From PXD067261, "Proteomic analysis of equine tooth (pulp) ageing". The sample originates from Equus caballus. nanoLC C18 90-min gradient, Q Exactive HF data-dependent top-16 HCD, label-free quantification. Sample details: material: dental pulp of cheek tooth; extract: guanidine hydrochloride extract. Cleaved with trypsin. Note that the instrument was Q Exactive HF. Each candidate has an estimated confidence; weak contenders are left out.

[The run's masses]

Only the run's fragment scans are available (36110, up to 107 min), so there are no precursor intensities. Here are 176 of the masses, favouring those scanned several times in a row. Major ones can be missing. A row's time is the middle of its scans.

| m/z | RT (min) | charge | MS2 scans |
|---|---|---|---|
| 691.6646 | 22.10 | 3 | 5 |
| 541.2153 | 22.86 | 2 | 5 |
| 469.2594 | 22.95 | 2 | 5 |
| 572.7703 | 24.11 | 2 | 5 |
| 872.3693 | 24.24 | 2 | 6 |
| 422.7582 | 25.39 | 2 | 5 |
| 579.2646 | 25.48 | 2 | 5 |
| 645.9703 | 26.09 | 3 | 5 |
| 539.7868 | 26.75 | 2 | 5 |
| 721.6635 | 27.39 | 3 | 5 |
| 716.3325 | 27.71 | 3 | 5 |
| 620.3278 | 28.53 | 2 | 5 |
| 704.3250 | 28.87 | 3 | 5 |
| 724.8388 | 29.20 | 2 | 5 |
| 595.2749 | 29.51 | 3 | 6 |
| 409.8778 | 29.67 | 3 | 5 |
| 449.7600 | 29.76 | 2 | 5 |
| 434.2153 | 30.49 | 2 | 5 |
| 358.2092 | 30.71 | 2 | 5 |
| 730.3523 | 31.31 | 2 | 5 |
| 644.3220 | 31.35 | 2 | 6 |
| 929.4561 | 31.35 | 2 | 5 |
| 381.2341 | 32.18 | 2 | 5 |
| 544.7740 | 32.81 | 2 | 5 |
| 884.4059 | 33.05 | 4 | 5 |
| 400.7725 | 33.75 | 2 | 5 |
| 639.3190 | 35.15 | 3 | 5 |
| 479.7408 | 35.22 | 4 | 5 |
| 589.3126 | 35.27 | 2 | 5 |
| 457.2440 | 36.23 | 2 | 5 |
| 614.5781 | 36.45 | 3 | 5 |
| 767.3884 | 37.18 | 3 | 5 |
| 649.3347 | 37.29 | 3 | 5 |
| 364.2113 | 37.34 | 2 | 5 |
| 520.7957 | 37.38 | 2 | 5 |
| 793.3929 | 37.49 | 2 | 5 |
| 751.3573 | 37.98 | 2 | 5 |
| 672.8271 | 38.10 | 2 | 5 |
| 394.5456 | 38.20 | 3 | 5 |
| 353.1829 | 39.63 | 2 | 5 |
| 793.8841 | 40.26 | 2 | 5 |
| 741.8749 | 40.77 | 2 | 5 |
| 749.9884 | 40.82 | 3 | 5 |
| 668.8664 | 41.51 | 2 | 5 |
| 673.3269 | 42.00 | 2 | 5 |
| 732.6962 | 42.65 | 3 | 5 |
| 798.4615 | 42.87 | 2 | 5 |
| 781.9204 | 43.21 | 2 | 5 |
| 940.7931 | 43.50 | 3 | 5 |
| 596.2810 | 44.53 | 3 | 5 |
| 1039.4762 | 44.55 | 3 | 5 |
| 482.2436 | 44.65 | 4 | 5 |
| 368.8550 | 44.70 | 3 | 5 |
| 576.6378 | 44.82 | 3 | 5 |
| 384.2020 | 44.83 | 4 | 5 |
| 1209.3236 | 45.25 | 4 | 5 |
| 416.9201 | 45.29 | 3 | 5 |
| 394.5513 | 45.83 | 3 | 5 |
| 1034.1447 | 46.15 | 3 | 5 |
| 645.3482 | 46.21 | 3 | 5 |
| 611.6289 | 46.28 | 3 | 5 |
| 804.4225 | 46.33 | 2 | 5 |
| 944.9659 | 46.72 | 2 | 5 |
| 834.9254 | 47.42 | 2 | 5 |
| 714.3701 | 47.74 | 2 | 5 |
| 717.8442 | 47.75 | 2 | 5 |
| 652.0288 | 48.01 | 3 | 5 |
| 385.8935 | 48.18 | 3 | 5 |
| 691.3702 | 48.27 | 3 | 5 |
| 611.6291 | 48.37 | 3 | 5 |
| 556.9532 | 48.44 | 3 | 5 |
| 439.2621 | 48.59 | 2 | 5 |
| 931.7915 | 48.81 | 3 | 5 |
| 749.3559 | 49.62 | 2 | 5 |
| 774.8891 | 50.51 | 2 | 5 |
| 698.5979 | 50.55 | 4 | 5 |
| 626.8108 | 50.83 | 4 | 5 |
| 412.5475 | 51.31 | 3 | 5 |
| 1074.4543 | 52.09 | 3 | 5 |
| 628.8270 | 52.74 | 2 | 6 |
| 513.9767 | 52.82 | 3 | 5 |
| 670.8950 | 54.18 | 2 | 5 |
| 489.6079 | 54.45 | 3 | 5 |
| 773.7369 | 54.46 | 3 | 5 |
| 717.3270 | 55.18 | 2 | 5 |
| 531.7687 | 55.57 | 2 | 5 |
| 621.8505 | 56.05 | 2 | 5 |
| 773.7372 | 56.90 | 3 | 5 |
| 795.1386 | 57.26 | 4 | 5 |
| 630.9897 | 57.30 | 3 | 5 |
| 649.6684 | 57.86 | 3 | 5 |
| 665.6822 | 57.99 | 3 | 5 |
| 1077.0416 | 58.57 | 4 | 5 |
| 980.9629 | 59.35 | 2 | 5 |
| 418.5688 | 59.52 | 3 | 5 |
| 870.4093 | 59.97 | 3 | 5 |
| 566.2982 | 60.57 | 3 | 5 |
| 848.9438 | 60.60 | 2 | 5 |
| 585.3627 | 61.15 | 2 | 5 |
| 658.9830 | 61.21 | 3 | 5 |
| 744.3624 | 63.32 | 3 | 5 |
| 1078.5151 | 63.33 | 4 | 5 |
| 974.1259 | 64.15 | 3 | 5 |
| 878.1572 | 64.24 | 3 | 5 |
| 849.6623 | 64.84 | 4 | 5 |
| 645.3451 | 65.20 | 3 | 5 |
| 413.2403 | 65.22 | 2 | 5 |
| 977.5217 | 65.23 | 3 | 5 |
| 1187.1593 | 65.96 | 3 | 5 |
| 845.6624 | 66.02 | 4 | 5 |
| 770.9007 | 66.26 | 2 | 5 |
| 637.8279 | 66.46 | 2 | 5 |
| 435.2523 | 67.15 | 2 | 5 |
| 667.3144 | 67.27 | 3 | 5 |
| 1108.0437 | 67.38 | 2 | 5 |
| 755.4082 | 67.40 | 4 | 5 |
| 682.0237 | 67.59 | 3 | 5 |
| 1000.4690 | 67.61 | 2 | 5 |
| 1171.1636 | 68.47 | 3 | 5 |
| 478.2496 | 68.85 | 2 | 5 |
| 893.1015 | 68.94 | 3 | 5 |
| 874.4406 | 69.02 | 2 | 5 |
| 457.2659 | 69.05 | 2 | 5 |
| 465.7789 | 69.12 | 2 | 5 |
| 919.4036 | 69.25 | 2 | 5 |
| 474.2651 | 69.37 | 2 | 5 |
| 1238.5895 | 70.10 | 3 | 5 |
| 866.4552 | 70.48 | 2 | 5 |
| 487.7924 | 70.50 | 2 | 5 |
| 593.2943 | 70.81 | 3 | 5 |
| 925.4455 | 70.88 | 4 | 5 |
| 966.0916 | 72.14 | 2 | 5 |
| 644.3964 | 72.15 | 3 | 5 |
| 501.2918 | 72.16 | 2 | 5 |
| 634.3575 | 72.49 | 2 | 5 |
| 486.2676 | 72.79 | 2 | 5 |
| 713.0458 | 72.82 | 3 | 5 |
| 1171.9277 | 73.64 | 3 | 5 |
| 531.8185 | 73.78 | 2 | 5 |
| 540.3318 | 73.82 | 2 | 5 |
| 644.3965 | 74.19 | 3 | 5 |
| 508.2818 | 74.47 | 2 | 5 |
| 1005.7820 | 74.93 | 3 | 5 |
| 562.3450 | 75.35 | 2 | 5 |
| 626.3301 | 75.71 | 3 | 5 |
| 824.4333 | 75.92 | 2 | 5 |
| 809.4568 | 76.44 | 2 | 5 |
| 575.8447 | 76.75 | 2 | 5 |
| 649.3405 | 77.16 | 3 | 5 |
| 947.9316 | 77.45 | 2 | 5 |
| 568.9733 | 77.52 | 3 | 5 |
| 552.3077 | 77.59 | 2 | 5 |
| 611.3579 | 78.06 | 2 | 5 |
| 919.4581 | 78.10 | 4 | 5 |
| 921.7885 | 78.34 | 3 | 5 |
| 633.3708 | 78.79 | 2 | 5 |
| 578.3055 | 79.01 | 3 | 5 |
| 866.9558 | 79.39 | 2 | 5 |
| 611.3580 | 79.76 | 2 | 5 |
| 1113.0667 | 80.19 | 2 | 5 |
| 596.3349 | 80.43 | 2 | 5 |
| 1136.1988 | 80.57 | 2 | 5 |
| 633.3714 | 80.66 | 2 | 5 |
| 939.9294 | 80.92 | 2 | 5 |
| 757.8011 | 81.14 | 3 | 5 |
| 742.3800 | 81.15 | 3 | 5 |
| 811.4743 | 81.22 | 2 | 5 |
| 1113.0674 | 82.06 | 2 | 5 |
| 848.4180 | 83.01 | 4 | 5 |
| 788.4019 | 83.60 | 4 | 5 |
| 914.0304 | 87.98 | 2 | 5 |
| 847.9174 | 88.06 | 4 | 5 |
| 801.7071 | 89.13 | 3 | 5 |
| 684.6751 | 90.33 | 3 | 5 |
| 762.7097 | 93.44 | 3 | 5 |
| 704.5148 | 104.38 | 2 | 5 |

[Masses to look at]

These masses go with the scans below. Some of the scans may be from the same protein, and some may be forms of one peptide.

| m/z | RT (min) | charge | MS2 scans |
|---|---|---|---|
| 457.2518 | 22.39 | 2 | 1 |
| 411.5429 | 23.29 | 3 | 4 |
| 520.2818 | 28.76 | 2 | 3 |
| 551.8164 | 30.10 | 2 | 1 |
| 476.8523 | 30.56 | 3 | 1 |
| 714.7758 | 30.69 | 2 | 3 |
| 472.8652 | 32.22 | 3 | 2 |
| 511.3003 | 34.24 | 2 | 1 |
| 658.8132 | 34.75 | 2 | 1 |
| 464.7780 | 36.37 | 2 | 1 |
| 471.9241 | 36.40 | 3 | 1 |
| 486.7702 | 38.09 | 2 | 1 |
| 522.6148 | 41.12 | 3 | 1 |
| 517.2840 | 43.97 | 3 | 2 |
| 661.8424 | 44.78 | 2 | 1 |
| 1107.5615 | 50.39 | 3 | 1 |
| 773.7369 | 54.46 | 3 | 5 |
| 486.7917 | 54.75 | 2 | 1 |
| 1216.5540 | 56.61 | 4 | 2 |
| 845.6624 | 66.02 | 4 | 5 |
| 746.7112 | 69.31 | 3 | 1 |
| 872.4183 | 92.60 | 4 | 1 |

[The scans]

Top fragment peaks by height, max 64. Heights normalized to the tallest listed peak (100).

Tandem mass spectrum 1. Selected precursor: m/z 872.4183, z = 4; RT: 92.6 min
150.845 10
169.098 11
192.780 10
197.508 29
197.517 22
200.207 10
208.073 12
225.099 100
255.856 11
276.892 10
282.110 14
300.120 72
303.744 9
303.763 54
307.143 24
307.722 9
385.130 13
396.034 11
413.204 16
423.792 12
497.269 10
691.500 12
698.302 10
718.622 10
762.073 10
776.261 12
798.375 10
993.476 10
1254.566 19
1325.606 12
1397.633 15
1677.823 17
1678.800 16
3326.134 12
Assignments: y2 +C[Carbamidomethyl]K = 307.143, y10 = 1254.566, y11 +A = 1325.606, y15 = 1677.823, b2 +SH = 225.099, b3 +C[Carbamidomethyl] = 385.130, b6 +IAE = 698.302, b12 = 1397.633, internal PSD-H2O = 282.110, internal PSD = 300.120, internal DLPS = 413.204
Potential peptides:
1. SHC[Carbamidomethyl]IAEVKEDDLPSDLPALAADFAEDKEIC[Carbamidomethyl]K (confidence 90%)
Source protein: Albumin (ALB, P35747)

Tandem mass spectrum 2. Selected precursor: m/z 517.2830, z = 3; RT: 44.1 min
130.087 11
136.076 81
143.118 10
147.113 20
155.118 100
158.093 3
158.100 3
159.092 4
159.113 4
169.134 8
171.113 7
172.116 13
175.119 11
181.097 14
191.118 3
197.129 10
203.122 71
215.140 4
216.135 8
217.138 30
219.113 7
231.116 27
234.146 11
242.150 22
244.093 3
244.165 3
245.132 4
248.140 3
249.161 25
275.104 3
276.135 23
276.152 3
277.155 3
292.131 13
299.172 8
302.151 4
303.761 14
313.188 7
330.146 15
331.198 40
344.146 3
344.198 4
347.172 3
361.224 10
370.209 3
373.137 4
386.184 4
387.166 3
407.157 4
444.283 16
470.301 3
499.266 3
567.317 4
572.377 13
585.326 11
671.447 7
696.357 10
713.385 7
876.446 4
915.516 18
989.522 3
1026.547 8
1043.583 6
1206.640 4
Assignments: y1 +K = 147.113, y2 +S = 234.146, y3 +P = 331.198, y4 +L = 444.283, y5 +K = 572.377, y6 +V = 671.447, y8 +DE = 915.516, y9 +Q = 1043.583, y10 +Y = 1206.640, b2 +VM = 231.116, b3 +I = 344.198, y1-NH3 = 130.087, y2-H2O = 216.135, y3-H2O = 313.188, y9-NH3 = 1026.547, a2 = 203.122, internal MI-CO = 217.138, internal QD = 244.093, internal MI = 245.132, internal IY-CO = 249.161, internal IY = 277.155, internal YQ = 292.131, internal DEV = 344.146, internal QDE = 373.137, internal YQD = 407.157, internal EVKL = 470.301, Y immonium = 136.076
Potential peptides:
1. VMIYQDEVKLPSK (confidence 99%)
Source protein: Caveolae associated protein 1 (CAVIN1, F7CS30)

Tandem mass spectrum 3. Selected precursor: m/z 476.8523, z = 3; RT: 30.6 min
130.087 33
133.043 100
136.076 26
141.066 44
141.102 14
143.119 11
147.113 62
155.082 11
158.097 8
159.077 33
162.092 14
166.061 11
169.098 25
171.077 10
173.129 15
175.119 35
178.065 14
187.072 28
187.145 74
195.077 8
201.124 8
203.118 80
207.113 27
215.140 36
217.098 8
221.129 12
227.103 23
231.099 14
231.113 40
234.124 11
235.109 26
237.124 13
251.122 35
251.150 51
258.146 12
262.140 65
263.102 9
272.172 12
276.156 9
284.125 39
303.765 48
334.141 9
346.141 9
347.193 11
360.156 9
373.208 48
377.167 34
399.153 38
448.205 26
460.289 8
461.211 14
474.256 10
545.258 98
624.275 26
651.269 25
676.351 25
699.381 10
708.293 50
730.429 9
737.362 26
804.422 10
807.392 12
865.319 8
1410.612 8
Assignments: y1 +K = 147.113, y2 +D = 262.140, y3 +D = 377.167, y4 +A = 448.205, y5 +P = 545.258, y7 +C[Carbamidomethyl]C[Carbamidomethyl] = 865.319, b2 +AD = 187.072, b3 +F = 334.141, y1-NH3 = 130.087, a2 = 159.077, internal PAD = 284.125, internal PADD = 399.153, C(cam) immonium = 133.043
Potential peptides:
1. ADFTEC[Carbamidomethyl]C[Carbamidomethyl]PADDK (confidence 99%)
Source protein: Albumin (ALB, P35747)

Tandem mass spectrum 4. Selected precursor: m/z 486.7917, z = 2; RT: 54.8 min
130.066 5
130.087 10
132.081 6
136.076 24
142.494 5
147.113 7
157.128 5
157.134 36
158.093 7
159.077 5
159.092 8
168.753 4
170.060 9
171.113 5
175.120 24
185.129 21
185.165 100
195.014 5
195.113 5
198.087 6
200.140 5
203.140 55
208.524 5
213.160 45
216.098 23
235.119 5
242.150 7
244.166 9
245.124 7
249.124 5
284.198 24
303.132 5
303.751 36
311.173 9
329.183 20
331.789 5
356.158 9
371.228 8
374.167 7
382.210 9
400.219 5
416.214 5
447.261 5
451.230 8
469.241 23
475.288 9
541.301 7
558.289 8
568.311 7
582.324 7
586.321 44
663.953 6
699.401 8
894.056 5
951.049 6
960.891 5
Assignments: y2 +LA = 203.140, b2 +LV = 213.160, b3 +A = 284.198, b4 +S = 371.228, b6 +SQ = 586.321, b7 +L = 699.401, y2-H2O = 185.129, b6-H2O = 568.311, a2 = 185.165, internal SSQ = 303.132, internal SQL-H2O = 311.173, internal SQL = 329.183, internal ASSQ = 374.167, internal SQLA = 400.219, internal SSQL = 416.214
Potential peptides:
1. LVASSQLALA (confidence 99%)
Source protein: Albumin (ALB, P35747)

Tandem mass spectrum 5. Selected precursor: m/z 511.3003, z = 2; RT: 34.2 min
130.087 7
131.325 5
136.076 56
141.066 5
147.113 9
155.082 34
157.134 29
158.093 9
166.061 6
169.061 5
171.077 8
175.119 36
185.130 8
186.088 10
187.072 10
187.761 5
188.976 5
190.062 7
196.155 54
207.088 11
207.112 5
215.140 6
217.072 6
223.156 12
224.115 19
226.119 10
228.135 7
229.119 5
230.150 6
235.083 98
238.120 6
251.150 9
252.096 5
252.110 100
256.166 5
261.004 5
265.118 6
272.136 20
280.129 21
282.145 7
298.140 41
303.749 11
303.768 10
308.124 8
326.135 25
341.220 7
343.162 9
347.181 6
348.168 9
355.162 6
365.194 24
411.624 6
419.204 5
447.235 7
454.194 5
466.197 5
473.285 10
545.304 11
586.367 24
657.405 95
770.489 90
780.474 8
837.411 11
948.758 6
Assignments: y1 +R = 175.119, y4 +ALN = 473.285, y5 +L = 586.367, y6 +A = 657.405, y7 +L = 770.489, b2 +NH = 252.110, b3 +L = 365.194, y1-NH3 = 158.093, y2-NH3 = 272.136, b2-NH3 = 235.083, b3-H2O = 347.181, b3-NH3 = 348.168, b4-NH3 = 419.204, a2 = 224.115, internal LA-CO = 157.134, internal LA = 185.130, internal HL-CO = 223.156, internal LN = 228.135, internal HL = 251.150, internal ALA = 256.166
Potential peptides:
1. NHLALALNR (confidence 99%)
Source protein: Albumin (ALB, P35747)

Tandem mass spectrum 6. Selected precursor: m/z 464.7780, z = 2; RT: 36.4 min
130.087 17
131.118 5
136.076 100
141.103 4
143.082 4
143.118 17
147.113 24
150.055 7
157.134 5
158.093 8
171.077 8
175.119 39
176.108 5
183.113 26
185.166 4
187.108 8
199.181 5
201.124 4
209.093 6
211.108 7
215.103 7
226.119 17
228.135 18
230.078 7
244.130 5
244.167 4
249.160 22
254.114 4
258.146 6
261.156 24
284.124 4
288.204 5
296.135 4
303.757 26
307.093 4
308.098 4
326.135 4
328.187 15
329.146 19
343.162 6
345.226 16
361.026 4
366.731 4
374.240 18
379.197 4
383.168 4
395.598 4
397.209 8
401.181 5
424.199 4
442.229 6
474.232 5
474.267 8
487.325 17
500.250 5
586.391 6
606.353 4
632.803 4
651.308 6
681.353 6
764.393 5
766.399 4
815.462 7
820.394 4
Assignments: y1 +K = 147.113, y2 +N = 261.156, y3 +L = 374.240, y4 +L = 487.325, y4++ = 244.167, y5 +V = 586.391, y7 +ND = 815.462, b2 +LN = 228.135, b3 +D = 343.162, b4 +V = 442.229, y1-NH3 = 130.087, y2-NH3 = 244.130, b2-NH3 = 211.108, b3-NH3 = 326.135, internal DVL = 328.187, internal NDV = 329.146
Potential peptides:
1. LNDVLLNK (confidence 99%)
Source protein: Solute carrier family 12 member 7 (SLC12A7, A0A3Q2GUB7)

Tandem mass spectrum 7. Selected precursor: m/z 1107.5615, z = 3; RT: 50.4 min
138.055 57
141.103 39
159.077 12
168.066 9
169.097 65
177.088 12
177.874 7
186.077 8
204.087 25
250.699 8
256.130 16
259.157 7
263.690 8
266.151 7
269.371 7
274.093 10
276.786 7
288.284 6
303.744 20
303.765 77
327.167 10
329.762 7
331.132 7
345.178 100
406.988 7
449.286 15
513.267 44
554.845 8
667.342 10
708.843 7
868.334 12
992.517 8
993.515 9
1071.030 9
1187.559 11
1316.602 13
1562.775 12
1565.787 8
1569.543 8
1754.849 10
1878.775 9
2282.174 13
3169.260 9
Assignments: y2 +SA = 177.088, y4 +PA = 345.178, y6 +PA = 513.267, b4 = 449.286, b11 = 1187.559, b12 +E = 1316.602, b16 = 1754.849, y2-H2O = 159.077, y4-H2O = 327.167, y21-NH3++ = 993.515, b31-H2O++ = 1562.775, internal PAS = 256.130, internal PAP = 266.151
Potential peptides:
1. VLVHPPQDGEDEPELVQKEPVGAAAAEPAPASA picked at isotope +2 (confidence 60%)
Source protein: ATP-dependent Clp protease proteolytic subunit (CLPP, F6UF15), if the peptide is right

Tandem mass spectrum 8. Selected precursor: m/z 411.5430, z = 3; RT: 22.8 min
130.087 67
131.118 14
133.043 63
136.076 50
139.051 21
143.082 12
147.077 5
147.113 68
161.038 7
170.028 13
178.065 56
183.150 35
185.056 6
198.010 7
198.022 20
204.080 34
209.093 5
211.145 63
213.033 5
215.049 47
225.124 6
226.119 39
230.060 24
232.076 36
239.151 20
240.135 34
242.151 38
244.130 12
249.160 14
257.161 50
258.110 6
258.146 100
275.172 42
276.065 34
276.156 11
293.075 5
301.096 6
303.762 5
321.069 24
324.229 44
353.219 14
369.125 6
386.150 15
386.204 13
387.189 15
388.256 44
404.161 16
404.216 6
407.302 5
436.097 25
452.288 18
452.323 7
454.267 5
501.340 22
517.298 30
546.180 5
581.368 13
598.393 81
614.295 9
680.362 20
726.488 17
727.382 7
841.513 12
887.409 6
Assignments: y1 +K = 147.113, y2 +Q = 275.172, y3 +L = 388.256, y4 +L = 501.340, y5 +P = 598.393, y6 +K = 726.488, y7 +D = 841.513, b2 +AC[Carbamidomethyl] = 232.076, y1-NH3 = 130.087, y2-H2O = 257.161, y2-NH3 = 258.146, y5-NH3 = 581.368, a2 = 204.080, internal PLL = 324.229, internal C[Carbamidomethyl]DK = 404.161, internal C[Carbamidomethyl]C[Carbamidomethyl]D = 436.097, internal PLLQ = 452.288, internal KPLL = 452.323, internal DKPL = 454.267, C(cam) immonium = 133.043
Potential peptides:
1. AC[Carbamidomethyl]C[Carbamidomethyl]DKPLLQK (confidence 99%)
Source protein: Albumin (ALB, P35747)

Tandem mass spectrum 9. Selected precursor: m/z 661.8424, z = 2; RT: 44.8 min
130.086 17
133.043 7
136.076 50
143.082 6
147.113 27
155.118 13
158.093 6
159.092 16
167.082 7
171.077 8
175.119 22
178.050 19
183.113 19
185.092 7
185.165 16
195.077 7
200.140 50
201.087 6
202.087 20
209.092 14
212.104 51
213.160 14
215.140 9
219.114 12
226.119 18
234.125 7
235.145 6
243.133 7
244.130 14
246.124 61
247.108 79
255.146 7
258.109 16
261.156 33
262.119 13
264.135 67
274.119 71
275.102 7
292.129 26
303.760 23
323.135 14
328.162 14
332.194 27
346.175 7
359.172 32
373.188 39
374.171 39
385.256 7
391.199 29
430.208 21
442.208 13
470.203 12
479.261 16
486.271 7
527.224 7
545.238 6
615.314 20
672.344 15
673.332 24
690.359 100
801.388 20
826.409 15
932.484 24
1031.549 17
Assignments: y1 +K = 147.113, y2 +N = 261.156, y3 +A = 332.194, y4 +F = 479.261, y6 +PN = 690.359, y8 +IE = 932.484, y9 +V = 1031.549, b2 +QY = 292.129, b3 +V = 391.199, y1-NH3 = 130.086, y2-NH3 = 244.130, y6-NH3 = 673.332, y7-H2O = 801.388, b2-H2O = 274.119, b2-NH3 = 275.102, b3-H2O = 373.188, b3-NH3 = 374.171, b4-H2O = 486.271, b5-H2O = 615.314, b7-H2O = 826.409, a2 = 264.135, internal VI-CO = 185.165, internal PN = 212.104, internal VI = 213.160, internal IE-CO = 215.140, internal FA = 219.114, internal NF-CO = 234.125, internal IE = 243.133, internal NF = 262.119, internal PNF = 359.172, internal PNFA = 430.208, Y immonium = 136.076
Potential peptides:
1. QYVIEPNFANK (confidence 99%)
Source protein: Vitrin (VIT, F6QP96)

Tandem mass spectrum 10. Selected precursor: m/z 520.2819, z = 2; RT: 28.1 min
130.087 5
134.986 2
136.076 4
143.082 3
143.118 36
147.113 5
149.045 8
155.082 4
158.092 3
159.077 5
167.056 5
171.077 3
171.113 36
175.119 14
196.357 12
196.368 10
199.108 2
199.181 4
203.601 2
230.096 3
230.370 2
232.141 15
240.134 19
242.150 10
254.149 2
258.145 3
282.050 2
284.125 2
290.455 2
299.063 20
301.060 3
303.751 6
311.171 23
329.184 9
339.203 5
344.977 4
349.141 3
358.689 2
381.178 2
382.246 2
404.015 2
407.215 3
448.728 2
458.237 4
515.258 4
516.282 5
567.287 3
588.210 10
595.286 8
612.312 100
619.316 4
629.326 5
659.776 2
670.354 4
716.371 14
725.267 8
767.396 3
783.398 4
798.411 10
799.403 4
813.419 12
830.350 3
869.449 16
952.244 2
Assignments: y1 +R = 175.119, y2 +G = 232.141, y4 +PE = 458.237, y5 +G = 515.258, y6 +P = 612.312, y8 +SV = 798.411, y9 +A = 869.449, b2 +AV = 171.113, b3 +A = 242.150, b4 +S = 329.184, y1-NH3 = 158.092, y6-NH3 = 595.286, b4-H2O = 311.171, a2 = 143.118, internal PG = 155.082, internal AS = 159.077, internal VAS-H2O = 240.134, internal VPG = 254.149, internal VAS = 258.145, internal GPE = 284.125, internal PGPE = 381.178
Potential peptides:
1. AVASVPGPEGR (confidence 99%)
Source protein: Collagen alpha-1(XVIII) chain (COL18A1, F6XNR9)

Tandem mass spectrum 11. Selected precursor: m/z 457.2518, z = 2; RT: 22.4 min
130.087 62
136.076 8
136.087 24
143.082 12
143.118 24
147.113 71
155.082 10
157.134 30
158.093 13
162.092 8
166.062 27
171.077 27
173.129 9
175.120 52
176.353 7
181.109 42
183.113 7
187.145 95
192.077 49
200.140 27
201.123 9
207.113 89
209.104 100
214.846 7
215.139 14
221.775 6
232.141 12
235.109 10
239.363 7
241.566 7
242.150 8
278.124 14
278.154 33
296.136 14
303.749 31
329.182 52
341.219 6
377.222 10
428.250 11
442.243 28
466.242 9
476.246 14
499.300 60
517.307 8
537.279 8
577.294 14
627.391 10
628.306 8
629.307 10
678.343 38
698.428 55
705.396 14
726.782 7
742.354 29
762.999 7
Assignments: y1 +K = 147.113, y2 +M = 278.154, y3 +V = 377.222, y6 +SIQ = 705.396, b2 +AH = 209.104, b3 +S = 296.136, b5 +IQ = 537.279, y1-NH3 = 130.087, b3-H2O = 278.124, a2 = 181.109, internal SIQ = 329.182, internal IQV = 341.219, internal SIQV = 428.250, internal HSIQ = 466.242
Potential peptides:
1. AHSIQVMK (confidence 98%)
Source protein: 60S ribosomal protein L18a (RPL18A, A0A5F5PJG7)

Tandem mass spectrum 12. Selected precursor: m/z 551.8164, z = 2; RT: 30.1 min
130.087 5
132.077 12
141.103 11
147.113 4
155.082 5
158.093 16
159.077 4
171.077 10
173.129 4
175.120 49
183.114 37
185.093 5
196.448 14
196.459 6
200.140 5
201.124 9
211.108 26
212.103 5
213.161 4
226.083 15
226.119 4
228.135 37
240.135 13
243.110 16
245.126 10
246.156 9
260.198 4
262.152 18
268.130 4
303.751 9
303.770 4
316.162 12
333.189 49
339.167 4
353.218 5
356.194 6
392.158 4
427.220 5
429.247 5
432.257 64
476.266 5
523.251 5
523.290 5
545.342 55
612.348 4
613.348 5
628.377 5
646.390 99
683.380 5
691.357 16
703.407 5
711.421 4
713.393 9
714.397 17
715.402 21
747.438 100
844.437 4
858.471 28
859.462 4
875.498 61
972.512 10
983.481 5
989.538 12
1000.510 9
Assignments: y1 +R = 175.120, y2 +S = 262.152, y3 +A = 333.189, y4 +V = 432.257, y5 +L = 545.342, y6 +T = 646.390, y7 +T = 747.438, y8 +Q = 875.498, y9 +N = 989.538, b2 +LN = 228.135, b3 +Q = 356.194, y1-NH3 = 158.093, y2-NH3 = 245.126, y3-NH3 = 316.162, y6-H2O = 628.377, y8-NH3 = 858.471, y8-H2O++ = 429.247, y9-NH3 = 972.512, b2-NH3 = 211.108, b3-NH3 = 339.167, a2 = 200.140, internal AS = 159.077, internal LV = 213.161, internal NQ = 243.110
Potential peptides:
1. LNQTTLVASR (confidence 99%)
Source protein: Cytochrome c oxidase subunit 2 (MT-CO2, P48660)

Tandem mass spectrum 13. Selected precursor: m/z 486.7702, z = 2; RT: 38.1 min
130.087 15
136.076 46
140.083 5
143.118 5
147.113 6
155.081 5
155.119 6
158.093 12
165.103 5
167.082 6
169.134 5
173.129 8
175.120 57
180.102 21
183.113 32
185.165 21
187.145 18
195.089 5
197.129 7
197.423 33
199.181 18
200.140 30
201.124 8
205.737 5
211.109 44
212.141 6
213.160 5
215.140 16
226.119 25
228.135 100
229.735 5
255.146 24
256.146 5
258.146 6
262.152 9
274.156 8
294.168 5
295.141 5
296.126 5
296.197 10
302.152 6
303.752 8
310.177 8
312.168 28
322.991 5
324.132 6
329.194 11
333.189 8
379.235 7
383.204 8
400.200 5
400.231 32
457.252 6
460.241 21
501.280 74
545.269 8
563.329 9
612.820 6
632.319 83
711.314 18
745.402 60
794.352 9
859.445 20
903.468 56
Assignments: y1 +R = 175.120, y3 +GP = 329.194, y4 +A = 400.231, y5 +T = 501.280, y6 +M = 632.319, y7 +I = 745.402, y8 +N = 859.445, b2 +LN = 228.135, y1-NH3 = 158.093, y2-NH3 = 255.146, y3-NH3 = 312.168, y4-NH3 = 383.204, b2-NH3 = 211.109, a2 = 200.140, internal GP = 155.081, internal AGP = 226.119
Potential peptides:
1. LNIMTAGPR (confidence 99%)
Source protein: Catalase (CAT, F7D854)

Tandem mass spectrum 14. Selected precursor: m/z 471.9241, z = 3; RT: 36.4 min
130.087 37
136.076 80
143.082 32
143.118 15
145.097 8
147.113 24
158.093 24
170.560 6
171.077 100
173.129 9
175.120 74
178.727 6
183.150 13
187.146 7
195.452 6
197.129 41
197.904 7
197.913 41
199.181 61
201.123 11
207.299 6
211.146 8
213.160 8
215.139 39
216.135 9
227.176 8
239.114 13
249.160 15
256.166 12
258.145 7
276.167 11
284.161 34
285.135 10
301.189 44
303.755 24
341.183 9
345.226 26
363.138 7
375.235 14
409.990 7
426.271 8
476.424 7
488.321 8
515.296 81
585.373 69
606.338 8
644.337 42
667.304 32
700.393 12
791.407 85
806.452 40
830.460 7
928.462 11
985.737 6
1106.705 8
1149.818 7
Assignments: y1 +R = 175.120, y5 = 515.296, y6 +E = 644.337, y7 +F = 791.407, y8 +H = 928.462, b2 +IL = 227.176, y1-NH3 = 158.093, a2 = 199.181, internal PTAA = 341.183
Potential peptides:
1. ILASTHFEPTAAR (confidence 99%)
Source protein: Endoplasmic reticulum aminopeptidase 1 (ERAP1, A0A9L0QXU6)

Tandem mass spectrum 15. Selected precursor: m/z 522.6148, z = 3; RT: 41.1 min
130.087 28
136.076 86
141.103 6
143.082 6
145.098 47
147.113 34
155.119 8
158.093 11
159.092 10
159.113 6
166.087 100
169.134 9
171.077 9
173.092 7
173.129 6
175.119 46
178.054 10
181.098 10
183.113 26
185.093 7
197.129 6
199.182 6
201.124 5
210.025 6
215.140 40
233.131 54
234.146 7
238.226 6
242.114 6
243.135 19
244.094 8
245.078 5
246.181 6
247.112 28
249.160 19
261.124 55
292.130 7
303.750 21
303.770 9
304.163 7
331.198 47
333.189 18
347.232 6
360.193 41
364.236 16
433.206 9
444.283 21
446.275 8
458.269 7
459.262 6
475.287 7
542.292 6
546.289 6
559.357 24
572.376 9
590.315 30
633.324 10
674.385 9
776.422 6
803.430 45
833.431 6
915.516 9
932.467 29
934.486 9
Relative to scan 2, this peptide measures about 16.00 Da heavier. The peaks in common include that scan's y1, y2, y3, y4, y5 and y8. Shifted by that mass: that scan's b2 to 247.112, b3 to 360.193.
Assignments: y1 +K = 147.113, y2 +S = 234.146, y3 +P = 331.198, y4 +L = 444.283, y5 +K = 572.376, y8 +DEV = 915.516, b2 +VM[Oxidation] = 247.112, b3 +I = 360.193, y1-NH3 = 130.087, b2-CH4SO = 183.113, b4-CH4SO = 459.262, Y immonium = 136.076
Potential peptides:
1. VM[Oxidation]IYQDEVKLPSK (confidence 99%)
Source protein: Caveolae associated protein 1 (CAVIN1, F7CS30)

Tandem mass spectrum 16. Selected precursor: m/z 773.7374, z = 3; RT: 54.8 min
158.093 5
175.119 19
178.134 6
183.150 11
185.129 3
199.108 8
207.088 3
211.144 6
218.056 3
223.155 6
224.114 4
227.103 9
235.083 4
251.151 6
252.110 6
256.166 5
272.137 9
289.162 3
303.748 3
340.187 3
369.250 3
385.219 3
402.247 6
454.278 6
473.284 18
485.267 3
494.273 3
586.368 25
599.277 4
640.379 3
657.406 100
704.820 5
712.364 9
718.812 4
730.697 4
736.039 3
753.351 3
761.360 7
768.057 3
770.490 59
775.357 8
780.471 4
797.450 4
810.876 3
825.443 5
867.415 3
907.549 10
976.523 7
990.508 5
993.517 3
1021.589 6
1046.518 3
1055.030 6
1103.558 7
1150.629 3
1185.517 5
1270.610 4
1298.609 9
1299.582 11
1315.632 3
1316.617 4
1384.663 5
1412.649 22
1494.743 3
Relative to scan 5, this peptide measures about 1297.60 Da heavier. Recurring here: that scan's y1, y4, y5, y6 and y7.
Assignments: y1 +R = 175.119, y2 +N = 289.162, y3 +L = 402.247, y4 +A = 473.284, y5 +L = 586.368, y6 +A = 657.406, y7 +L = 770.490, y8 +H = 907.549, y8++ = 454.278, y9 +N = 1021.589, y10 +E = 1150.629, y13 +PC[Carbamidomethyl]S = 1494.743, y17++ = 990.508, y18++ +E = 1055.030, y19++ +P = 1103.558, y19+++ = 736.039, b2 +LP = 211.144, b3 +E = 340.187, b6 +SER = 712.364, b7 +L = 825.443, b11 = 1298.609, b12 +N = 1412.649, b13++ +H = 775.357, b15++ +LA = 867.415, y1-NH3 = 158.093, y2-NH3 = 272.137, y3-NH3 = 385.219, y6-NH3 = 640.379, y18-NH3++ = 1046.518, a2 = 183.150, a7 = 797.450, a11 = 1270.610, a12 = 1384.663, precursor-NH3+++ = 768.057, internal LA = 185.129, internal PE-CO = 199.108, internal HL-CO = 223.155, internal NH-CO = 224.114, internal PE = 227.103, internal HL = 251.151, internal NH = 252.110, internal ALA = 256.166, internal LALA = 369.250, internal PESER = 599.277
Potential peptides:
1. LPESERLPC[Carbamidomethyl]SENHLALALNR (confidence 99%)
Source protein: Albumin (ALB, P35747)

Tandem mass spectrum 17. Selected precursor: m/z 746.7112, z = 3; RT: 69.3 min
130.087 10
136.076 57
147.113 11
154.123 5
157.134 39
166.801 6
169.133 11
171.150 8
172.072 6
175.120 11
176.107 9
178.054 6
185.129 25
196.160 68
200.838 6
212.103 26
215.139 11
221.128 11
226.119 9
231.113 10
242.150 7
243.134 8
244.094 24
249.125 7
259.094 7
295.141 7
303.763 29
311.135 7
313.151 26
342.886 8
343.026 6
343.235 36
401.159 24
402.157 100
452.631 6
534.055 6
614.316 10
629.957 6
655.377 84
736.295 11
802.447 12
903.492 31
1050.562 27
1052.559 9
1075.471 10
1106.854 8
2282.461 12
Assignments: y1 +K = 147.113, y3 +PV = 343.235, y6 +PNT = 655.377, y7 +F = 802.447, y8 +T = 903.492, y9 +F = 1050.562, b2 +AL = 185.129, b10 = 1075.471, y1-NH3 = 130.087, a2 = 157.134, internal PNT-H2O = 295.141, internal PNT = 313.151
Potential peptides:
1. ALQDFEEGNAIFTFPNTPVK (confidence 90%)
Source protein: Sulfide:quinone oxidoreductase, mitochondrial (SQOR, F6Y205)

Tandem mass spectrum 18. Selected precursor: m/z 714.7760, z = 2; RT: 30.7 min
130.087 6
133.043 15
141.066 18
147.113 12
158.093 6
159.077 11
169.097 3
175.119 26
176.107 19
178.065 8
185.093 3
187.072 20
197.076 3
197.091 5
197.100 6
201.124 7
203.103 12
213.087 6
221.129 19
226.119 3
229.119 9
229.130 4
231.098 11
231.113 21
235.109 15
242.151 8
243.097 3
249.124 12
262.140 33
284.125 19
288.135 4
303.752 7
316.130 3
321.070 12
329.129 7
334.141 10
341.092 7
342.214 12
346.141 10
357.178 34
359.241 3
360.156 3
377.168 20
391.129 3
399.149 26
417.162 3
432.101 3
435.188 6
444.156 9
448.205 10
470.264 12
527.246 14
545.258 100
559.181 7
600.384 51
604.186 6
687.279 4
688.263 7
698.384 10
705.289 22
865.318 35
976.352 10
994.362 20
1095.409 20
The same neutral mass as scan 3, in a different charge state and at about the same time. Shared peaks include scan 3's b2, b3, y1, y2, y3, y4, y5 and y7.
Assignments: y1 +K = 147.113, y2 +D = 262.140, y3 +D = 377.168, y4 +A = 448.205, y5 +P = 545.258, y6 +C[Carbamidomethyl] = 705.289, y7 +C[Carbamidomethyl] = 865.318, y8 +E = 994.362, y9 +T = 1095.409, b2 +AD = 187.072, b3 +F = 334.141, b4 +T = 435.188, y1-NH3 = 130.087, y5-H2O = 527.246, y6-H2O = 687.279, y6-NH3 = 688.263, y8-H2O = 976.352, b3-H2O = 316.130, a2 = 159.077, internal PA = 169.097, internal TE-CO = 203.103, internal TE-H2O = 213.087, internal FT-CO = 221.129, internal TE = 231.098, internal FT-H2O = 231.113, internal FT = 249.124, internal PAD = 284.125, internal C[Carbamidomethyl]C[Carbamidomethyl] = 321.070, internal C[Carbamidomethyl]PA = 329.129, internal TEC[Carbamidomethyl] = 391.129, internal PADD = 399.149, internal C[Carbamidomethyl]PAD = 444.156, C(cam) immonium = 133.043
Potential peptides:
1. ADFTEC[Carbamidomethyl]C[Carbamidomethyl]PADDK (confidence 99%)
Source protein: Albumin (ALB, P35747)

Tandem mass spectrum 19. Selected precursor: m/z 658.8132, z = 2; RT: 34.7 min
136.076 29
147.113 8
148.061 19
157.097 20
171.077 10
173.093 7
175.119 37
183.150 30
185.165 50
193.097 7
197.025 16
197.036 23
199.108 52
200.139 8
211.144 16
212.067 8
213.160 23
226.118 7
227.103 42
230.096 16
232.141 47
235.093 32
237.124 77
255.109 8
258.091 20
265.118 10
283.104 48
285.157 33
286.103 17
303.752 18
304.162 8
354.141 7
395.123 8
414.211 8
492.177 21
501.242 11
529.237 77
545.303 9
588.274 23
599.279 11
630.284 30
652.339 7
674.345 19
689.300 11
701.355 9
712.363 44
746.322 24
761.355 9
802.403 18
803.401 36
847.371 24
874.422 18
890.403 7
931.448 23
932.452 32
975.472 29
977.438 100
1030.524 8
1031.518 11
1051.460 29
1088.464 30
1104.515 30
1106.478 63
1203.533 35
Assignments: y1 +E = 148.061, y2 +S = 235.093, y3 +C[Carbamidomethyl] = 395.123, y4 +P = 492.177, y6 +RL = 761.355, y7 +E = 890.403, y8 +S = 977.438, y9 +E = 1106.478, y10 +P = 1203.533, b2 +LP = 211.144, b6 = 712.363, y9-H2O = 1088.464, a2 = 183.150, internal PESER = 599.279
Potential peptides:
1. LPESERLPC[Carbamidomethyl]SE (confidence 99%)
Source protein: Albumin (ALB, P35747)

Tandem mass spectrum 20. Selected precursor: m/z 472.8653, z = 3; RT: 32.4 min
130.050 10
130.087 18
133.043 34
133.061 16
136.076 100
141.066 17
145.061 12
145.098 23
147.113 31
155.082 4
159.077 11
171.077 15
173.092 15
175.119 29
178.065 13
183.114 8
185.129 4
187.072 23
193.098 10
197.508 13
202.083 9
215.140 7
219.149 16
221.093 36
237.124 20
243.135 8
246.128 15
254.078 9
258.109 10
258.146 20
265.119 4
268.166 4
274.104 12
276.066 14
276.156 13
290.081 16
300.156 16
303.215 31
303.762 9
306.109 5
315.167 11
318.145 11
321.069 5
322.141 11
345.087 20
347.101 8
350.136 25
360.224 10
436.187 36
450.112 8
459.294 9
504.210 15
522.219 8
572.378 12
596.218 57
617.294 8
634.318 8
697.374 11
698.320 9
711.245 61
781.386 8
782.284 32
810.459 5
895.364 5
Assignments: y1 +K = 147.113, y2 +E = 276.156, y3 +C[Carbamidomethyl] = 436.187, y4 +C[Carbamidomethyl] = 596.218, y5 +D = 711.245, y6 +A = 782.284, y7 +L = 895.364, b2 +AT = 173.092, b5 +YGE = 522.219, y1-NH3 = 130.087, y2-H2O = 258.146, b2-H2O = 155.082, b3-H2O = 318.145, b5-H2O = 504.210, b6-H2O = 617.294, a2 = 145.098, internal GE-CO = 159.077, internal LA = 185.129, internal GE = 187.072, internal YG-CO = 193.098, internal EL-CO = 215.140, internal YG = 221.093, internal TY-CO = 237.124, internal EL = 243.135, internal TY = 265.119, internal DC[Carbamidomethyl] = 276.066, internal C[Carbamidomethyl]E = 290.081, internal GEL = 300.156, internal C[Carbamidomethyl]C[Carbamidomethyl] = 321.069, internal TYG = 322.141, internal ADC[Carbamidomethyl] = 347.101, internal YGE = 350.136, internal C[Carbamidomethyl]C[Carbamidomethyl]E = 450.112, C(cam) immonium = 133.043, Y immonium = 136.076
Potential peptides:
1. ATYGELADC[Carbamidomethyl]C[Carbamidomethyl]EK (confidence 99%)
Source protein: Albumin (ALB, P35747)

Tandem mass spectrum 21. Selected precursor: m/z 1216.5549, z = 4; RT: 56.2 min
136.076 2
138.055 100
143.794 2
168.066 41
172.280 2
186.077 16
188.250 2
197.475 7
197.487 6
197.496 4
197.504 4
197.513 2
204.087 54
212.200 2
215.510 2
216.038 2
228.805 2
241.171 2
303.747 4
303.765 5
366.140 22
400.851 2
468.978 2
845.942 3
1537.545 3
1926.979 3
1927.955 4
Assignments: no assignments
Potential peptides: unknown

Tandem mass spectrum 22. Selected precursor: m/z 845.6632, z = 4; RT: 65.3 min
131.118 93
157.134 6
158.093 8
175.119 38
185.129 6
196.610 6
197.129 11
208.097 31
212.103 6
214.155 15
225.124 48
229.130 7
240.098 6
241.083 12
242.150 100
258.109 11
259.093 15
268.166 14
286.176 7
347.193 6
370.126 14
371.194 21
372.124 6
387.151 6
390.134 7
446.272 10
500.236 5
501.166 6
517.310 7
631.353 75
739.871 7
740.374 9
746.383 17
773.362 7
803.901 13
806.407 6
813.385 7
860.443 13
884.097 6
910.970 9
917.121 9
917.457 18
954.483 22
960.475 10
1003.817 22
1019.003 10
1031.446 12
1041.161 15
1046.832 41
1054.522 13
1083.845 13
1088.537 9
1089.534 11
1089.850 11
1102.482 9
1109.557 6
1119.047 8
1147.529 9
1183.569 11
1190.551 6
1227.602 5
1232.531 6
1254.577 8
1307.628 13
Assignments: y1 +R = 175.119, y4 +SLA = 446.272, y5 +A = 517.310, y6 +N = 631.353, y7 +D = 746.383, y9 +DV = 960.475, y10 +Q = 1088.537, y13++ +SFR = 739.871, y14++ +Q = 803.901, y15++ +L = 860.443, y16++ +T = 910.970, y17++ +S = 954.483, y18++ +E = 1019.003, y19++ +A = 1054.522, y20++ +E = 1119.047, y21++ +E = 1183.569, y23+++ +QR = 884.097, y24+++ +V = 917.121, y26+++ +EM = 1003.817, y27+++ +E = 1046.832, b2 +LQ = 242.150, b3 +E = 371.194, b4 +E = 500.236, y1-NH3 = 158.093, y2-NH3 = 229.130, y11-NH3 = 1227.602, b2-NH3 = 225.124, b10-H2O = 1254.577, a2 = 214.155, internal LA-CO = 157.134, internal LA = 185.129, internal QE-H2O = 240.098, internal EE-H2O = 241.083, internal QE = 258.109, internal EE = 259.093, internal EEM-H2O = 372.124, internal QEE = 387.151, internal EEM = 390.134, y13++ isotope = 740.374, y24+++ isotope = 917.457, y10 isotope = 1089.534
Potential peptides:
1. LQEEMVQREEAESTLQSFRQDVDNASLAR (confidence 99%)
Source protein: Vimentin (VIM, F7B5C4)

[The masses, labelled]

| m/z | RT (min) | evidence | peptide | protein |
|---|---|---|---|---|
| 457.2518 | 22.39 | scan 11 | AHSIQVMK | RPL18A |
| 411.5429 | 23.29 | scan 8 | AC[Carbamidomethyl]C[Carbamidomethyl]DKPLLQK | ALB |
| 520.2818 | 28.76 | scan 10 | AVASVPGPEGR | COL18A1 |
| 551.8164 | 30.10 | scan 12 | LNQTTLVASR | MT-CO2 |
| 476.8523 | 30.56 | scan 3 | ADFTEC[Carbamidomethyl]C[Carbamidomethyl]PADDK | ALB |
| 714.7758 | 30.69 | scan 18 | ADFTEC[Carbamidomethyl]C[Carbamidomethyl]PADDK | ALB |
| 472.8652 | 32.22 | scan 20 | ATYGELADC[Carbamidomethyl]C[Carbamidomethyl]EK | ALB |
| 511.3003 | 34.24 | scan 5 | NHLALALNR | ALB |
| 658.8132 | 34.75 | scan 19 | LPESERLPC[Carbamidomethyl]SE | ALB |
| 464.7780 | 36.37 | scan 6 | LNDVLLNK | SLC12A7 |
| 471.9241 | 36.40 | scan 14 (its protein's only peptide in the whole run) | ILASTHFEPTAAR | ERAP1 (rests on one peptide) |
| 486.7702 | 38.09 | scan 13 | LNIMTAGPR | CAT |
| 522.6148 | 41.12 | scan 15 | VM[Oxidation]IYQDEVKLPSK | CAVIN1 |
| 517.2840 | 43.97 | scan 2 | VMIYQDEVKLPSK | CAVIN1 |
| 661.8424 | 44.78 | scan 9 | QYVIEPNFANK | VIT |
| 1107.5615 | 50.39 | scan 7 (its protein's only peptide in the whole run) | VLVHPPQDGEDEPELVQKEPVGAAAAEPAPASA picked at isotope +2 (uncertain) | CLPP, if the peptide is right (rests on one peptide) |
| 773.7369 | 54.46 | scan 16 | LPESERLPC[Carbamidomethyl]SENHLALALNR | ALB |
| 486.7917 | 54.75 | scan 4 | LVASSQLALA | ALB |
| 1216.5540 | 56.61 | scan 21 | unassigned | - |
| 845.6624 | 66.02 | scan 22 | LQEEMVQREEAESTLQSFRQDVDNASLAR | VIM |
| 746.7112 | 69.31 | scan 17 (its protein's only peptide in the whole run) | ALQDFEEGNAIFTFPNTPVK | SQOR (rests on one peptide) |
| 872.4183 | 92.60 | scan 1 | SHC[Carbamidomethyl]IAEVKEDDLPSDLPALAADFAEDKEIC[Carbamidomethyl]K | ALB |

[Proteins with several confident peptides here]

- Scans 1, 3, 4, 5, 8, 16, 18, 19 and 20: 8 peptides of Albumin (ALB, P35747). These scans cover residues 106-117, 186-197, 300-340, 463-482 and 598-607 of its 607 residues.